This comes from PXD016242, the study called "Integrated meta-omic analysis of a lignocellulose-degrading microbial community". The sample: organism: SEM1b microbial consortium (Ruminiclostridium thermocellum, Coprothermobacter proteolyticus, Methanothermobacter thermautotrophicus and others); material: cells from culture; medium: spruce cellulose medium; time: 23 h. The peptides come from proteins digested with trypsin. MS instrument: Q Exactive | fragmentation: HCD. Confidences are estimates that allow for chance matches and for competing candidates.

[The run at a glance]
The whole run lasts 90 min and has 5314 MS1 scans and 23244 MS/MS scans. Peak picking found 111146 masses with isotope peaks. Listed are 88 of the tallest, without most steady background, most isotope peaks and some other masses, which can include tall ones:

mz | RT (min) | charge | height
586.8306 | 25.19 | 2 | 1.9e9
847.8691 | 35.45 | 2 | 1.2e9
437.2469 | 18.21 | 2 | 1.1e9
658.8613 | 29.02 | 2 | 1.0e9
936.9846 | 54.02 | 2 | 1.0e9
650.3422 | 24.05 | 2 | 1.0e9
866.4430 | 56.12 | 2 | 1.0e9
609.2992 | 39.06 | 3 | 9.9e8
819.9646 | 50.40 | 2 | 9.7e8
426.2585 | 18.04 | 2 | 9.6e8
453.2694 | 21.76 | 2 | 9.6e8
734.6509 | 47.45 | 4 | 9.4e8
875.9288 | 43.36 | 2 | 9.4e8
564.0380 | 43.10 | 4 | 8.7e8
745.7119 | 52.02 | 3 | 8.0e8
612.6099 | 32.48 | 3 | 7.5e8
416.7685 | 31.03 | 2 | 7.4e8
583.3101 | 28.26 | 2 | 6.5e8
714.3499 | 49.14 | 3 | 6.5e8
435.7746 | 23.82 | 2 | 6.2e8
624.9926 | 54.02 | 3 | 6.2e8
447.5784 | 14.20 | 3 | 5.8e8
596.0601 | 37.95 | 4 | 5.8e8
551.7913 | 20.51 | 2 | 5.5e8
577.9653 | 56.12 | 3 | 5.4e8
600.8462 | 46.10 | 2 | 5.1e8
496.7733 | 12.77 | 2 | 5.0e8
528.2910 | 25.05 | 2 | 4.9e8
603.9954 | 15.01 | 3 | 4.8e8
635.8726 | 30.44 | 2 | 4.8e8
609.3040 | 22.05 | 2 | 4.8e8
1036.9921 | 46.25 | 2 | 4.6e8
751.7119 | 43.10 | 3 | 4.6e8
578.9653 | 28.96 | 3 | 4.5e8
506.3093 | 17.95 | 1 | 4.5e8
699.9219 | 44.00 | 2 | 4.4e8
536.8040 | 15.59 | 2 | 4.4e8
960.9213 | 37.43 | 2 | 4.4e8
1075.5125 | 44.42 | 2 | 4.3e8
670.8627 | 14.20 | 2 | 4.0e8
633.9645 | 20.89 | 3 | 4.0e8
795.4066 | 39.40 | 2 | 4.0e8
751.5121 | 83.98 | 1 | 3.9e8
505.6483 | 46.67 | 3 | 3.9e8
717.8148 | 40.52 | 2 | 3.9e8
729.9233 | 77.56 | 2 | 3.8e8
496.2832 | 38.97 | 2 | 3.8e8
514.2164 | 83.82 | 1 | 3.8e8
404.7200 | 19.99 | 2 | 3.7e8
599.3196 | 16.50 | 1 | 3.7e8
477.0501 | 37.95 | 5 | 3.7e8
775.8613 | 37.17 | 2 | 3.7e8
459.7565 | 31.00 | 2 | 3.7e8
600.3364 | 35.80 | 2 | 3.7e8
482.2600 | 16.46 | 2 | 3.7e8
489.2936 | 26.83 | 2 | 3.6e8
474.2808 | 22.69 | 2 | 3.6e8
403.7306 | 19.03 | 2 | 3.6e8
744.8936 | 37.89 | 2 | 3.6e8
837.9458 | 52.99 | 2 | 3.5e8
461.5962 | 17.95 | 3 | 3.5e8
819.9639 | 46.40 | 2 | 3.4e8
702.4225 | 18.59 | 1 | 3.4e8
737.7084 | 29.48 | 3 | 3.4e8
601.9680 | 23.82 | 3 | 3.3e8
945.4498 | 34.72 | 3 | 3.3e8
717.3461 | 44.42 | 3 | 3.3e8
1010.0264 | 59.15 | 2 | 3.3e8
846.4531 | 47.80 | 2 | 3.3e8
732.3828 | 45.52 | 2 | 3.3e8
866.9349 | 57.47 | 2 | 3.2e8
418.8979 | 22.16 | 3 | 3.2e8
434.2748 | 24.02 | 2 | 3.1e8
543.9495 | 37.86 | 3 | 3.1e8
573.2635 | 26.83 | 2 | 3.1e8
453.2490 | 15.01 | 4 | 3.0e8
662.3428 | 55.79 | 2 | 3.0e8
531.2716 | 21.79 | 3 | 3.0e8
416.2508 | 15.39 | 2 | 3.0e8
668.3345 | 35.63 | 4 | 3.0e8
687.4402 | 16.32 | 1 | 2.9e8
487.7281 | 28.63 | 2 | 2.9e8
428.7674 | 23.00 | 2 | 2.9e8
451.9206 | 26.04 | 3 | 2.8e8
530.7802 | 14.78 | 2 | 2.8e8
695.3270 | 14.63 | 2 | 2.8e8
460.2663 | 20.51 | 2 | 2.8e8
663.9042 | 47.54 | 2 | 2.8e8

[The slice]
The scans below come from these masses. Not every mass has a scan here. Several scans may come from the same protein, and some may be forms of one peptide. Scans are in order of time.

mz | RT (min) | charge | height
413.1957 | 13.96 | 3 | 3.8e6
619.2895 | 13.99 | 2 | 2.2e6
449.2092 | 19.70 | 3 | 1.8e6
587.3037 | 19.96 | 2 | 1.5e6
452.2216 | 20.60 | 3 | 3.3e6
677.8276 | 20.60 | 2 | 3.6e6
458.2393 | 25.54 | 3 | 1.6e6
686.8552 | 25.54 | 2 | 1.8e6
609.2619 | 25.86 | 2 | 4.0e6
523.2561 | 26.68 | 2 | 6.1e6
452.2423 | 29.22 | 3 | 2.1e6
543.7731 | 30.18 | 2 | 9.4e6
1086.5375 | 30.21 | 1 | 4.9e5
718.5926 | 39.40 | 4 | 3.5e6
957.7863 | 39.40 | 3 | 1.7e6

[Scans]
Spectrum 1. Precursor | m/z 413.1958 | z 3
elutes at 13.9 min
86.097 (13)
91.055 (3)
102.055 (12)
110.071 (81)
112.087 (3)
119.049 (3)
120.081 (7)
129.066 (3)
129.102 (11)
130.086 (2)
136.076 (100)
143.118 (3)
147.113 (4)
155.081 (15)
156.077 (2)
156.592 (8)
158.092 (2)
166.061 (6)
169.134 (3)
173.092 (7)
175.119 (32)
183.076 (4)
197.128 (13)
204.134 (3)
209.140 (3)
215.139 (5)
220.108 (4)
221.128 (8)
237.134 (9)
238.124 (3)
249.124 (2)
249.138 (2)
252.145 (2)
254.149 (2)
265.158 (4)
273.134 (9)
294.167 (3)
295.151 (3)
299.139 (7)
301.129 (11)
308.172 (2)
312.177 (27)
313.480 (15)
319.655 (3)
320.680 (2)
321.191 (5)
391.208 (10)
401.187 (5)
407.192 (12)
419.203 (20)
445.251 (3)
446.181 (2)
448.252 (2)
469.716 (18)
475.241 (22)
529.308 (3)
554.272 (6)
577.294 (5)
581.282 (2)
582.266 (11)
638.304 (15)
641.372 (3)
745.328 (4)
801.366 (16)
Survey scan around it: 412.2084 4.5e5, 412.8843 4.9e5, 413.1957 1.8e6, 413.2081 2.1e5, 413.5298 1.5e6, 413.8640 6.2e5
Peak identities: 175.119 (y1 +R) | 312.177 (y2 +H) | 156.592 (y2(2+)) | 475.241 (y3 +Y) | 238.124 (y3(2+)) | 638.304 (y4 +Y) | 319.655 (y4(2+)) | 801.366 (y5 +Y) | 401.187 (y5(2+)) | 469.716 (y6(2+) +H) | 313.480 (y6(3+)) | 158.092 (y1-NH3) | 294.167 (y2-H2O) | 295.151 (y2-NH3) | 183.076 (b2-H2O) | 419.203 (b4-H2O) | 582.266 (b5-H2O) | 745.328 (b6-H2O) | 102.055 (a1) | 173.092 (a2) | 407.192 (prec-H2O(3+)) | 209.140 (int. VH-CO) | 237.134 (int. VH) | 273.134 (int. HY-CO) | 301.129 (int. HY) | 308.172 (int. AVH) | 110.071 (Imm-H) | 112.087 (Imm-R-NH3) | 136.076 (Imm-Y)
Proposed sequence: EAVHYYYHR - 99%
From: Glycogen synthase (glgA, A3DC42, Acetivibrio thermocellus)

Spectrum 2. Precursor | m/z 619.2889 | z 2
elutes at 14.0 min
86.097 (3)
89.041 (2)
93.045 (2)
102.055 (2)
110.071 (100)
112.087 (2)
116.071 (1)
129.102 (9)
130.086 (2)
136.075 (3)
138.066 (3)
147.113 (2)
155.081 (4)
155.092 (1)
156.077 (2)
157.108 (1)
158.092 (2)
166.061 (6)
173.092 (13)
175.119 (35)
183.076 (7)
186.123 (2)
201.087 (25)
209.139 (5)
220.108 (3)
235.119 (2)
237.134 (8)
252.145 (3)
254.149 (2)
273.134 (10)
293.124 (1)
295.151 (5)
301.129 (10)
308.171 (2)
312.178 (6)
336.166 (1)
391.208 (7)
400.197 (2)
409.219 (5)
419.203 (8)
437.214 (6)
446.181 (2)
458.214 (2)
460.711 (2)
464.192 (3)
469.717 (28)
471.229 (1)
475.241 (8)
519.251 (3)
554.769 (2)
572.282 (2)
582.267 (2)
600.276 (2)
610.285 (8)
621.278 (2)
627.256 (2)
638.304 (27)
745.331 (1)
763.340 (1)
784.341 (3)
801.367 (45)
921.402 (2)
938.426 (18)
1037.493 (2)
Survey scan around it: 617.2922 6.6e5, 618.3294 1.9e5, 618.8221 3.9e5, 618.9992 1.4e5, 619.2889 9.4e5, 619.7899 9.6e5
The same neutral mass as scan 1, at another charge and at about the same time. The peaks in common include scan 1's y1, y2, y3, y4, y5 and y6(2+).
Peak identities: 175.119 (y1 +R) | 312.178 (y2 +H) | 475.241 (y3 +Y) | 638.304 (y4 +Y) | 801.367 (y5 +Y) | 938.426 (y6 +H) | 469.717 (y6(2+)) | 1037.493 (y7 +V) | 519.251 (y7(2+)) | 554.769 (y8(2+) +A) | 201.087 (b2 +EA) | 437.214 (b4 +VH) | 600.276 (b5 +Y) | 763.340 (b6 +Y) | 157.108 (y1-H2O) | 158.092 (y1-NH3) | 295.151 (y2-NH3) | 458.214 (y3-NH3) | 621.278 (y4-NH3) | 784.341 (y5-NH3) | 921.402 (y6-NH3) | 183.076 (b2-H2O) | 419.203 (b4-H2O) | 582.267 (b5-H2O) | 745.331 (b6-H2O) | 102.055 (a1) | 173.092 (a2) | 409.219 (a4) | 572.282 (a5) | 610.285 (prec-H2O(2+)) | 209.139 (int. VH-CO) | 237.134 (int. VH) | 273.134 (int. HY-CO) | 301.129 (int. HY) | 308.171 (int. AVH) | 400.197 (int. VHY) | 464.192 (int. HYY) | 627.256 (int. HYYY) | 110.071 (Imm-H) | 112.087 (Imm-R-NH3) | 136.075 (Imm-Y)
Proposed sequence: EAVHYYYHR - 90%
From: Glycogen synthase (glgA, A3DC42, Acetivibrio thermocellus)

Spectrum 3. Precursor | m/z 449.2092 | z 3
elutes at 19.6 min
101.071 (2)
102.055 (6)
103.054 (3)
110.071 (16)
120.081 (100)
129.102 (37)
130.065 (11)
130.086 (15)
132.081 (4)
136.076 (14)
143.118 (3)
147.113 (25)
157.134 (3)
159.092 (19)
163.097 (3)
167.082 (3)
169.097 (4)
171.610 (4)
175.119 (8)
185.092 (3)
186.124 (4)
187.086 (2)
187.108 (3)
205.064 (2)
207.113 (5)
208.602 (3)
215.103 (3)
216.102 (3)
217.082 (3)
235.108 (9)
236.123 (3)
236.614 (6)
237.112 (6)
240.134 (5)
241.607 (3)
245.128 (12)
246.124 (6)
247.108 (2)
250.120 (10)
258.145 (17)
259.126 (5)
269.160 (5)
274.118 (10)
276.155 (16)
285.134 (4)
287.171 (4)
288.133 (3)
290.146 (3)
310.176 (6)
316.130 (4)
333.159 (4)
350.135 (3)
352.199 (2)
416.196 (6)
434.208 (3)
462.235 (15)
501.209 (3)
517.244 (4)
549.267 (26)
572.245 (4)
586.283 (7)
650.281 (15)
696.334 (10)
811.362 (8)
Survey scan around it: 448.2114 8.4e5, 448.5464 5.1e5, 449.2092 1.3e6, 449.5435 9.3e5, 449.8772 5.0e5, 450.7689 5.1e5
Peak identities: 147.113 (y1 +K) | 276.155 (y2 +E) | 462.235 (y3 +W) | 549.267 (y4 +S) | 696.334 (y5 +F) | 811.362 (y6 +D) | 186.124 (b2 +KG) | 333.159 (b3 +M[Oxidation]) | 167.082 (b3(2+)) | 434.208 (b4 +T) | 650.281 (b6 +TD) | 129.102 (y1-H2O) | 130.086 (y1-NH3) | 258.145 (y2-H2O) | 259.126 (y2-NH3) | 169.097 (b2-NH3) | 269.160 (b3-CH4SO) | 316.130 (b3-NH3) | 416.196 (b4-H2O) | 208.602 (b4-H2O(2+)) | 517.244 (b5-H2O) | 586.283 (b6-CH4SO) | 205.064 (int. GM[Oxidation]) | 207.113 (int. FS-CO) | 217.082 (int. TD) | 235.108 (int. FS) | 246.124 (int. SW-CO) | 274.118 (int. SW) | 350.135 (int. DFS) | 102.055 (Imm-E) | 120.081 (Imm-F) | 159.092 (Imm-W)
Proposed sequence: KGM[Oxidation]TTDFSWEK - 99%
From: Glycogen synthase (glgA, A3DC42, Acetivibrio thermocellus)

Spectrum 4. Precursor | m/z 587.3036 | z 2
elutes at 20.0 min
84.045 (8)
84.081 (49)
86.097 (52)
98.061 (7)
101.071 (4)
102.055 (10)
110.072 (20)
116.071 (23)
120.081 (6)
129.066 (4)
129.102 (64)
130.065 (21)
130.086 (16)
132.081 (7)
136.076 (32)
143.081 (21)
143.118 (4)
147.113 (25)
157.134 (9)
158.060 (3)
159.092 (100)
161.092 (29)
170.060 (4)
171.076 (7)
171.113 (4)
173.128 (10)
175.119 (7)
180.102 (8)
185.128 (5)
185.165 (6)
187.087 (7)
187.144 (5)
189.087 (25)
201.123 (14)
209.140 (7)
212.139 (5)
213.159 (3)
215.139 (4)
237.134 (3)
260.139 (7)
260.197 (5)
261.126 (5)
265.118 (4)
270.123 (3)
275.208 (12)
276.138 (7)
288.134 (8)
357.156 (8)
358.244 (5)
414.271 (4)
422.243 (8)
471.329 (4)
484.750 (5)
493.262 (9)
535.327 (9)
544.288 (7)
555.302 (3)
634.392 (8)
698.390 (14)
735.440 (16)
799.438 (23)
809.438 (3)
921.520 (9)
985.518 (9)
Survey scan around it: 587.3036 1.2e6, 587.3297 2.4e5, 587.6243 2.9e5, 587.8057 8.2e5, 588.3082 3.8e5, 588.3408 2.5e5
Peak identities: 147.113 (y1 +K) | 275.208 (y2 +K) | 422.243 (y3 +M[Oxidation]) | 535.327 (y4 +L) | 698.390 (y5 +Y) | 799.438 (y6 +T) | 985.518 (y7 +W) | 493.262 (y7(2+)) | 189.087 (b2 +ST) | 129.102 (y1-H2O) | 130.086 (y1-NH3) | 358.244 (y3-CH4SO) | 471.329 (y4-CH4SO) | 634.392 (y5-CH4SO) | 735.440 (y6-CH4SO) | 921.520 (y7-CH4SO) | 484.750 (y7-NH3(2+)) | 171.076 (b2-H2O) | 357.156 (b3-H2O) | 161.092 (a2) | 555.302 (prec-CH4SO(2+)) | 260.139 (int. TW-CO) | 261.126 (int. LM[Oxidation]) | 265.118 (int. TY) | 270.123 (int. TW-H2O) | 276.138 (int. M[Oxidation]K) | 288.134 (int. TW) | 84.081 (Imm-K-NH3) | 86.097 (Imm-L/I) | 136.076 (Imm-Y) | 159.092 (Imm-W)
Proposed sequence: STWTYLM[Oxidation]KK - 99%
From: Glycogen synthase (glgA, A3DC42, Acetivibrio thermocellus)

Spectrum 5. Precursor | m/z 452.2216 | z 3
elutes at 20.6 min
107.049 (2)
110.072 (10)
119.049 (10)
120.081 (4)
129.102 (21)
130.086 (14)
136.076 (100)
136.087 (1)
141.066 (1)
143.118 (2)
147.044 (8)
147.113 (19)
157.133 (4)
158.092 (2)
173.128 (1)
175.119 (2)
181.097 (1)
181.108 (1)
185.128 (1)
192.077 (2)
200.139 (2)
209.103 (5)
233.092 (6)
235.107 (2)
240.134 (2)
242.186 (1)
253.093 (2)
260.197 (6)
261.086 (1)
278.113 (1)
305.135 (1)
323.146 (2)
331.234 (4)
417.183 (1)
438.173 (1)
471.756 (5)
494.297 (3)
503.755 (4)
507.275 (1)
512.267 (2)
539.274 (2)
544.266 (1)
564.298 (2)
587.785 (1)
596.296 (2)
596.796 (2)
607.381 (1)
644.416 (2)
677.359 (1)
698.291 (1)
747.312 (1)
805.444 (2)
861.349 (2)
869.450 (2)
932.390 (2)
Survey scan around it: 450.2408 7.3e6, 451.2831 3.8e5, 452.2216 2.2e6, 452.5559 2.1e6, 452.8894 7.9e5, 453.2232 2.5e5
Peak identities: 147.113 (y1 +K) | 260.197 (y2 +I) | 331.234 (y3 +A) | 494.297 (y4 +Y) | 607.381 (y5 +L) | 869.450 (y7 +DM[Oxidation]) | 503.755 (y8(2+) +H) | 539.274 (y9(2+) +A) | 596.296 (y10(2+) +N) | 278.113 (b2 +YN) | 861.349 (b7) | 129.102 (y1-H2O) | 130.086 (y1-NH3) | 242.186 (y2-H2O) | 805.444 (y7-CH4SO) | 471.756 (y8-CH4SO(2+)) | 507.275 (y9-CH4SO(2+)) | 564.298 (y10-CH4SO(2+)) | 587.785 (y10-NH3(2+)) | 261.086 (b2-NH3) | 157.133 (int. AI-CO) | 181.108 (int. AH-CO) | 185.128 (int. AI) | 209.103 (int. AH) | 235.107 (int. YA) | 253.093 (int. HD) | 323.146 (int. NAH) | 438.173 (int. NAHD) | 110.072 (Imm-H) | 136.076 (Imm-Y) | 596.796 (y10(2+) isotope)
Proposed sequence: YNAHDM[Oxidation]LYAIK - 99%
From: Glycogen synthase (glgA, A3DC42, Acetivibrio thermocellus)

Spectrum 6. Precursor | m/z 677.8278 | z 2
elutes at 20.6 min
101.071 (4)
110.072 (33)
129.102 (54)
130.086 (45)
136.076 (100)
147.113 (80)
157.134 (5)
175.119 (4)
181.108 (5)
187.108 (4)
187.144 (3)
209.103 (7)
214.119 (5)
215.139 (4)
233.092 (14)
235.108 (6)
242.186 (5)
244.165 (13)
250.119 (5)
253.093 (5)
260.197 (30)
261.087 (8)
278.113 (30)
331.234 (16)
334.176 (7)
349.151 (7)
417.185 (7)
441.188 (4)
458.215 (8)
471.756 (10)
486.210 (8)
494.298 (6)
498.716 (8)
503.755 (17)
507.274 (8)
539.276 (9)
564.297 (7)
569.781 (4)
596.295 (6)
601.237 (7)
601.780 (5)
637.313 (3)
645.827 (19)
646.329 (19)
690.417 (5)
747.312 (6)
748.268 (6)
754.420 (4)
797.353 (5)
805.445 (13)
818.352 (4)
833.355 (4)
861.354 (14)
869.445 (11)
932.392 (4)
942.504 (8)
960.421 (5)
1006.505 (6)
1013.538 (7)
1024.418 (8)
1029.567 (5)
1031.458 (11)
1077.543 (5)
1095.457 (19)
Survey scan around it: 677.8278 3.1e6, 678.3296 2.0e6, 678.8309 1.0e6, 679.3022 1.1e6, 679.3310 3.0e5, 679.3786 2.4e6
The same neutral mass as scan 5, at another charge and at about the same time. Recurring here: that scan's y1, y2, y3, y4, y7, y8(2+), y9(2+) and y10(2+).
Peak identities: 147.113 (y1 +K) | 260.197 (y2 +I) | 331.234 (y3 +A) | 494.298 (y4 +Y) | 754.420 (y6 +M[Oxidation]L) | 869.445 (y7 +D) | 1006.505 (y8 +H) | 503.755 (y8(2+)) | 1077.543 (y9 +A) | 539.276 (y9(2+)) | 596.295 (y10(2+) +N) | 278.113 (b2 +YN) | 349.151 (b3 +A) | 486.210 (b4 +H) | 601.237 (b5 +D) | 748.268 (b6 +M[Oxidation]) | 861.354 (b7 +L) | 1024.418 (b8 +Y) | 1095.457 (b9 +A) | 129.102 (y1-H2O) | 130.086 (y1-NH3) | 242.186 (y2-H2O) | 690.417 (y6-CH4SO) | 805.445 (y7-CH4SO) | 942.504 (y8-CH4SO) | 471.756 (y8-CH4SO(2+)) | 1013.538 (y9-CH4SO) | 507.274 (y9-CH4SO(2+)) | 564.297 (y10-CH4SO(2+)) | 261.087 (b2-NH3) | 797.353 (b7-CH4SO) | 960.421 (b8-CH4SO) | 1031.458 (b9-CH4SO) | 250.119 (a2) | 458.215 (a4) | 833.355 (a7) | 645.827 (prec-CH4SO(2+)) | 181.108 (int. AH-CO) | 209.103 (int. AH) | 235.108 (int. YA) | 253.093 (int. HD) | 110.072 (Imm-H) | 136.076 (Imm-Y) | 646.329 (prec-CH4SO(2+) isotope)
Proposed sequence: YNAHDM[Oxidation]LYAIK - 99%
From: Glycogen synthase (glgA, A3DC42, Acetivibrio thermocellus)

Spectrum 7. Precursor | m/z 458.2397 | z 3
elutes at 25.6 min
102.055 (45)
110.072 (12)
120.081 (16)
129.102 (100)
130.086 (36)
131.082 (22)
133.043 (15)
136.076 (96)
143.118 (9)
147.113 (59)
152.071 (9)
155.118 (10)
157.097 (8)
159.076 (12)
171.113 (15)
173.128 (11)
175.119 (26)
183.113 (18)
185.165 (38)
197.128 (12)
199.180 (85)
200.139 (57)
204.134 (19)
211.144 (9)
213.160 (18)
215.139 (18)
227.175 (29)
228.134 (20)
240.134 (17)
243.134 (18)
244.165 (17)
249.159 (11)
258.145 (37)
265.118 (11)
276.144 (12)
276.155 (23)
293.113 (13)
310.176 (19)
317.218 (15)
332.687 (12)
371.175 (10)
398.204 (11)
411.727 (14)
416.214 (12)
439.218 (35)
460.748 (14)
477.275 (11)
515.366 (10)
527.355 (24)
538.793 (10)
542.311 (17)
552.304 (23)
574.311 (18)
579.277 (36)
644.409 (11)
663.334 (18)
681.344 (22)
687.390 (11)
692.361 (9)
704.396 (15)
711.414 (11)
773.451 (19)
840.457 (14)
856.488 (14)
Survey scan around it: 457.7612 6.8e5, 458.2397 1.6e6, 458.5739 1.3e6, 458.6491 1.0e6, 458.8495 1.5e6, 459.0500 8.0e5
Peak identities: 147.113 (y1 +K) | 276.155 (y2 +E) | 439.218 (y3 +Y) | 552.304 (y4 +L) | 681.344 (y5 +E) | 159.076 (b2 +SA) | 416.214 (b4 +KE) | 579.277 (b5 +Y) | 692.361 (b6 +L) | 129.102 (y1-H2O) | 130.086 (y1-NH3) | 258.145 (y2-H2O) | 663.334 (y5-H2O) | 398.204 (b4-H2O) | 131.082 (a2) | 102.055 (Imm-E) | 136.076 (Imm-Y)
Proposed sequence: SAKEYLELYEK - 99%
From: Glycogen synthase (glgA, A3DC42, Acetivibrio thermocellus)

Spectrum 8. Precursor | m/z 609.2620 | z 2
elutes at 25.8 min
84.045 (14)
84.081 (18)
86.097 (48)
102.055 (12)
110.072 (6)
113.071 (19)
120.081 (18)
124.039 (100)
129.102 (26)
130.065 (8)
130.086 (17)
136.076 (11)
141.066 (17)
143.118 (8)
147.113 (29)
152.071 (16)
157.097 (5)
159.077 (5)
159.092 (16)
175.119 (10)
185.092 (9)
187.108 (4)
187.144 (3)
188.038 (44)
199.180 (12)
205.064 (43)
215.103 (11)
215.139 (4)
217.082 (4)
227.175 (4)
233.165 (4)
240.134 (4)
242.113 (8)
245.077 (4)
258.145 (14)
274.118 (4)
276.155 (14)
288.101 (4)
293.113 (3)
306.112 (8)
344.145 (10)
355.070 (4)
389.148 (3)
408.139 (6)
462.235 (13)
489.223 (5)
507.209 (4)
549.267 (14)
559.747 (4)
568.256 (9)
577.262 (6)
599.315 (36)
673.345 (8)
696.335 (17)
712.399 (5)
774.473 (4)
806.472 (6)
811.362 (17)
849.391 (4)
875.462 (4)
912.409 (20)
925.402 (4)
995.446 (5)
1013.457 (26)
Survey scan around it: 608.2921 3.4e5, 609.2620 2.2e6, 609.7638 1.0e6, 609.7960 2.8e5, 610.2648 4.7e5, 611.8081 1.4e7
Against scan 3, this peptide measures about 128.10 Da lighter. Recurring here: scan 3's y1, y2, y3, y4, y5 and y6. Moved by the same mass: that scan's b3 to 205.064 (b2 here), b4 to 306.112 (b3 here).
Peak identities: 147.113 (y1 +K) | 276.155 (y2 +E) | 462.235 (y3 +W) | 549.267 (y4 +S) | 696.335 (y5 +F) | 811.362 (y6 +D) | 912.409 (y7 +T) | 1013.457 (y8 +T) | 205.064 (b2 +GM[Oxidation]) | 306.112 (b3 +T) | 129.102 (y1-H2O) | 130.086 (y1-NH3) | 258.145 (y2-H2O) | 995.446 (y8-H2O) | 141.066 (b2-CH4SO) | 242.113 (b3-CH4SO) | 288.101 (b3-H2O) | 389.148 (b4-H2O) | 577.262 (prec-CH4SO(2+)) | 84.045 (Imm-E-H2O) | 84.081 (Imm-K-NH3) | 102.055 (Imm-E) | 120.081 (Imm-F) | 159.092 (Imm-W)
Proposed sequence: GM[Oxidation]TTDFSWEK - 99%
From: Glycogen synthase (glgA, A3DC42, Acetivibrio thermocellus)

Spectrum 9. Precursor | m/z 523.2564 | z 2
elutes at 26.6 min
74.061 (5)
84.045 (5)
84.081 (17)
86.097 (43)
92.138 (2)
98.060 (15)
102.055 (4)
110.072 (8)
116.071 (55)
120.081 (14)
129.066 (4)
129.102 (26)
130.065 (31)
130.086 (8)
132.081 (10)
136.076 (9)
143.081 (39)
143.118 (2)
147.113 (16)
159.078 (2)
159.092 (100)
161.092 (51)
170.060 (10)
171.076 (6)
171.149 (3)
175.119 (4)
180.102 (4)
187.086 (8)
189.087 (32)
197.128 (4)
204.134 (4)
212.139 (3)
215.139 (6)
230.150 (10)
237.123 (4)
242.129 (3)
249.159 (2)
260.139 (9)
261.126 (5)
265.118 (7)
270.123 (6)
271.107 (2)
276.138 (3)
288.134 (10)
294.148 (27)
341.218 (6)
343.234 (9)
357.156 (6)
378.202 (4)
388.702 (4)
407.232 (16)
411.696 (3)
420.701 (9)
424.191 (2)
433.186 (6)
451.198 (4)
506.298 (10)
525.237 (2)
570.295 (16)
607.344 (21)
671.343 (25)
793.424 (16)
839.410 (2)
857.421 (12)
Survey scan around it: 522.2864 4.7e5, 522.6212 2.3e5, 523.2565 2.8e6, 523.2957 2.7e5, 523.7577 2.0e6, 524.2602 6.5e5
Compared with scan 4, this peptide measures about 128.09 Da lighter. Recurring here: scan 4's b2 and y1. Shifted by that mass: that scan's y3 to 294.148 (y2 here), y4 to 407.232 (y3 here), y5 to 570.295 (y4 here), y6 to 671.343 (y5 here), y7 to 857.421 (y6 here).
Peak identities: 147.113 (y1 +K) | 294.148 (y2 +M[Oxidation]) | 407.232 (y3 +L) | 570.295 (y4 +Y) | 671.343 (y5 +T) | 857.421 (y6 +W) | 189.087 (b2 +ST) | 129.102 (y1-H2O) | 130.086 (y1-NH3) | 230.150 (y2-CH4SO) | 276.138 (y2-H2O) | 343.234 (y3-CH4SO) | 506.298 (y4-CH4SO) | 607.344 (y5-CH4SO) | 793.424 (y6-CH4SO) | 839.410 (y6-H2O) | 420.701 (y6-NH3(2+)) | 171.076 (b2-H2O) | 357.156 (b3-H2O) | 161.092 (a2) | 237.123 (int. TY-CO) | 260.139 (int. TW-CO) | 261.126 (int. LM[Oxidation]) | 265.118 (int. TY) | 270.123 (int. TW-H2O) | 288.134 (int. TW) | 378.202 (int. TYL) | 424.191 (int. YLM[Oxidation]) | 433.186 (int. WTY-H2O) | 451.198 (int. WTY) | 525.237 (int. TYLM[Oxidation]) | 74.061 (Imm-T) | 84.081 (Imm-K-NH3) | 86.097 (Imm-L/I) | 136.076 (Imm-Y) | 159.092 (Imm-W)
Proposed sequence: STWTYLM[Oxidation]K - 99%
From: Glycogen synthase (glgA, A3DC42, Acetivibrio thermocellus)

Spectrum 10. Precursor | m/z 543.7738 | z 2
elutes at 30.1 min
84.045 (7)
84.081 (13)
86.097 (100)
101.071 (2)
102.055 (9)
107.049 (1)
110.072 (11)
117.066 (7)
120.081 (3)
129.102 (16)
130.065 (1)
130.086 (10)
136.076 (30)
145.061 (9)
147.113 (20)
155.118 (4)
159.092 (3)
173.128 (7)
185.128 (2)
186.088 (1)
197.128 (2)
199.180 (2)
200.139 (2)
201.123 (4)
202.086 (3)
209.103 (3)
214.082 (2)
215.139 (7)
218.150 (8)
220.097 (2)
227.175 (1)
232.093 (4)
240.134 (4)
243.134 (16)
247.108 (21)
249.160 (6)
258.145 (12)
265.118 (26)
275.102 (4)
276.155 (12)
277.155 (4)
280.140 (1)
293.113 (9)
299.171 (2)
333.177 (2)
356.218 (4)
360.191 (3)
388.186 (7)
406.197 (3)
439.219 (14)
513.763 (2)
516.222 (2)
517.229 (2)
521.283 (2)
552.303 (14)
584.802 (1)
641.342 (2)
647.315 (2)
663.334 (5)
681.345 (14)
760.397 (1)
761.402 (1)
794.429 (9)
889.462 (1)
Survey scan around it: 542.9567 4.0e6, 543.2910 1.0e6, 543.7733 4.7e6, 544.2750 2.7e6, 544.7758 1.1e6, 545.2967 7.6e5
Against scan 7, the neutral mass is about 286.16 Da lighter. Recurring here: that scan's y1, y2, y3, y4 and y5. Moved by the same mass: that scan's b5 to 293.113 (b2 here), b6 to 406.197 (b3 here).
Peak identities: 147.113 (y1 +K) | 276.155 (y2 +E) | 439.219 (y3 +Y) | 552.303 (y4 +L) | 681.345 (y5 +E) | 794.429 (y6 +L) | 293.113 (b2 +EY) | 406.197 (b3 +L) | 129.102 (y1-H2O) | 130.086 (y1-NH3) | 258.145 (y2-H2O) | 663.334 (y5-H2O) | 275.102 (b2-H2O) | 388.186 (b3-H2O) | 517.229 (b4-H2O) | 102.055 (a1) | 265.118 (a2) | 215.139 (int. LE-CO) | 243.134 (int. LE) | 249.160 (int. YL-CO) | 277.155 (int. YL) | 356.218 (int. LEL) | 84.045 (Imm-E-H2O) | 84.081 (Imm-K-NH3) | 86.097 (Imm-L/I) | 136.076 (Imm-Y)
Proposed sequence: EYLELYEK - 99%
From: Glycogen synthase (glgA, A3DC42, Acetivibrio thermocellus)

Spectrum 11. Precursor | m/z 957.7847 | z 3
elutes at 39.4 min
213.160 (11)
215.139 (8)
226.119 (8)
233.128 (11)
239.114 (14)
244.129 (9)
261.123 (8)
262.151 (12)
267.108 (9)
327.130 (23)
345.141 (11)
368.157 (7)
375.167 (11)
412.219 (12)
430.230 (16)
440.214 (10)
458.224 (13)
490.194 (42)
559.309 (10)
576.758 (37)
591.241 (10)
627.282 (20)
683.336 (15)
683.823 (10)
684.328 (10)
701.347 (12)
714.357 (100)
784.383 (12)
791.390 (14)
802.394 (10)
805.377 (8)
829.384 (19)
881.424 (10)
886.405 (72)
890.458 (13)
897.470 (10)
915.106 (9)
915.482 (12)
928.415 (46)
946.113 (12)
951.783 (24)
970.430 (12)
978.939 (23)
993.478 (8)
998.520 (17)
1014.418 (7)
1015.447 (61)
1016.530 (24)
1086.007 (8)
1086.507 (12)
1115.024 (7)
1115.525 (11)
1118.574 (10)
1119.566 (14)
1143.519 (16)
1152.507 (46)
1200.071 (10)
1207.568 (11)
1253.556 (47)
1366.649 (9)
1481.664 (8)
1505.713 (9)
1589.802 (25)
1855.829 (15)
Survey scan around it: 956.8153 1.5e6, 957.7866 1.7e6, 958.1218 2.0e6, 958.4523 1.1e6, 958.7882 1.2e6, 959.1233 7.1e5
Peak identities: 262.151 (y2 +SR) | 714.357 (y6) | 829.384 (y7 +N[Deamidated]) | 886.405 (y8 +G) | 1015.447 (y9 +E) | 1152.507 (y10 +H) | 576.758 (y10(2+)) | 1253.556 (y11 +T) | 627.282 (y11(2+)) | 1366.649 (y12 +I) | 683.823 (y12(2+)) | 1481.664 (y13 +D) | 1855.829 (y16 +PYN) | 928.415 (y16(2+)) | 978.939 (y17(2+) +T) | 1086.007 (y19(2+) +TI) | 1143.519 (y20(2+) +D) | 1207.568 (y21(2+) +K) | 345.141 (b4) | 458.224 (b5 +L) | 701.347 (b7 +KD) | 802.394 (b8 +T) | 915.482 (b9 +I) | 1016.530 (b10 +T) | 1505.713 (b14) | 993.478 (b18(2+)) | 970.430 (y17-NH3(2+)) | 327.130 (b4-H2O) | 440.214 (b5-H2O) | 683.336 (b7-H2O) | 784.383 (b8-H2O) | 897.470 (b9-H2O) | 998.520 (b10-H2O) | 430.230 (a5) | 951.783 (prec-H2O(3+)) | 215.139 (int. TI) | 233.128 (int. PY-CO) | 239.114 (int. TH) | 244.129 (int. KD) | 261.123 (int. PY) | 267.108 (int. HE) | 368.157 (int. THE) | 375.167 (int. PYN) | 490.194 (int. PYND) | 684.328 (y12(2+) isotope) | 1086.507 (y19(2+) isotope)
Proposed sequence: ETGGLKDTITPYNDITHEGN[Deamidated]GFTFSR - 99%
From: Glycogen synthase (glgA, A3DC42, Acetivibrio thermocellus)

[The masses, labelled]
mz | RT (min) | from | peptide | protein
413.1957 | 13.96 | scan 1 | EAVHYYYHR | glgA
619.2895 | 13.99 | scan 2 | EAVHYYYHR | glgA
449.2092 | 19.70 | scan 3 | KGM[Oxidation]TTDFSWEK | glgA
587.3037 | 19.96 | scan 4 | STWTYLM[Oxidation]KK | glgA
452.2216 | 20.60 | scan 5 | YNAHDM[Oxidation]LYAIK | glgA
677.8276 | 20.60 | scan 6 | YNAHDM[Oxidation]LYAIK | glgA
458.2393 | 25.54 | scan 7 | SAKEYLELYEK | glgA
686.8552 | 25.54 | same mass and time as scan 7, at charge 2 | SAKEYLELYEK | glgA
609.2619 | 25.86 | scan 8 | GM[Oxidation]TTDFSWEK | glgA
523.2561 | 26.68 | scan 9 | STWTYLM[Oxidation]K | glgA
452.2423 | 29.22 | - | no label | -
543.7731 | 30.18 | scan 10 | EYLELYEK | glgA
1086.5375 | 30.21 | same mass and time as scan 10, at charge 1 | EYLELYEK | glgA
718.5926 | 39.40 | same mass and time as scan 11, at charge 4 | ETGGLKDTITPYNDITHEGN[Deamidated]GFTFSR | glgA
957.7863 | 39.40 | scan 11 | ETGGLKDTITPYNDITHEGN[Deamidated]GFTFSR | glgA

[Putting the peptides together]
- Scans 1, 2, 3, 4, 5, 6, 7, 8, 9, 10 and 11: 9 peptides of Glycogen synthase (glgA, A3DC42, Acetivibrio thermocellus). These scans cover residues 401-476 of its 480 residues.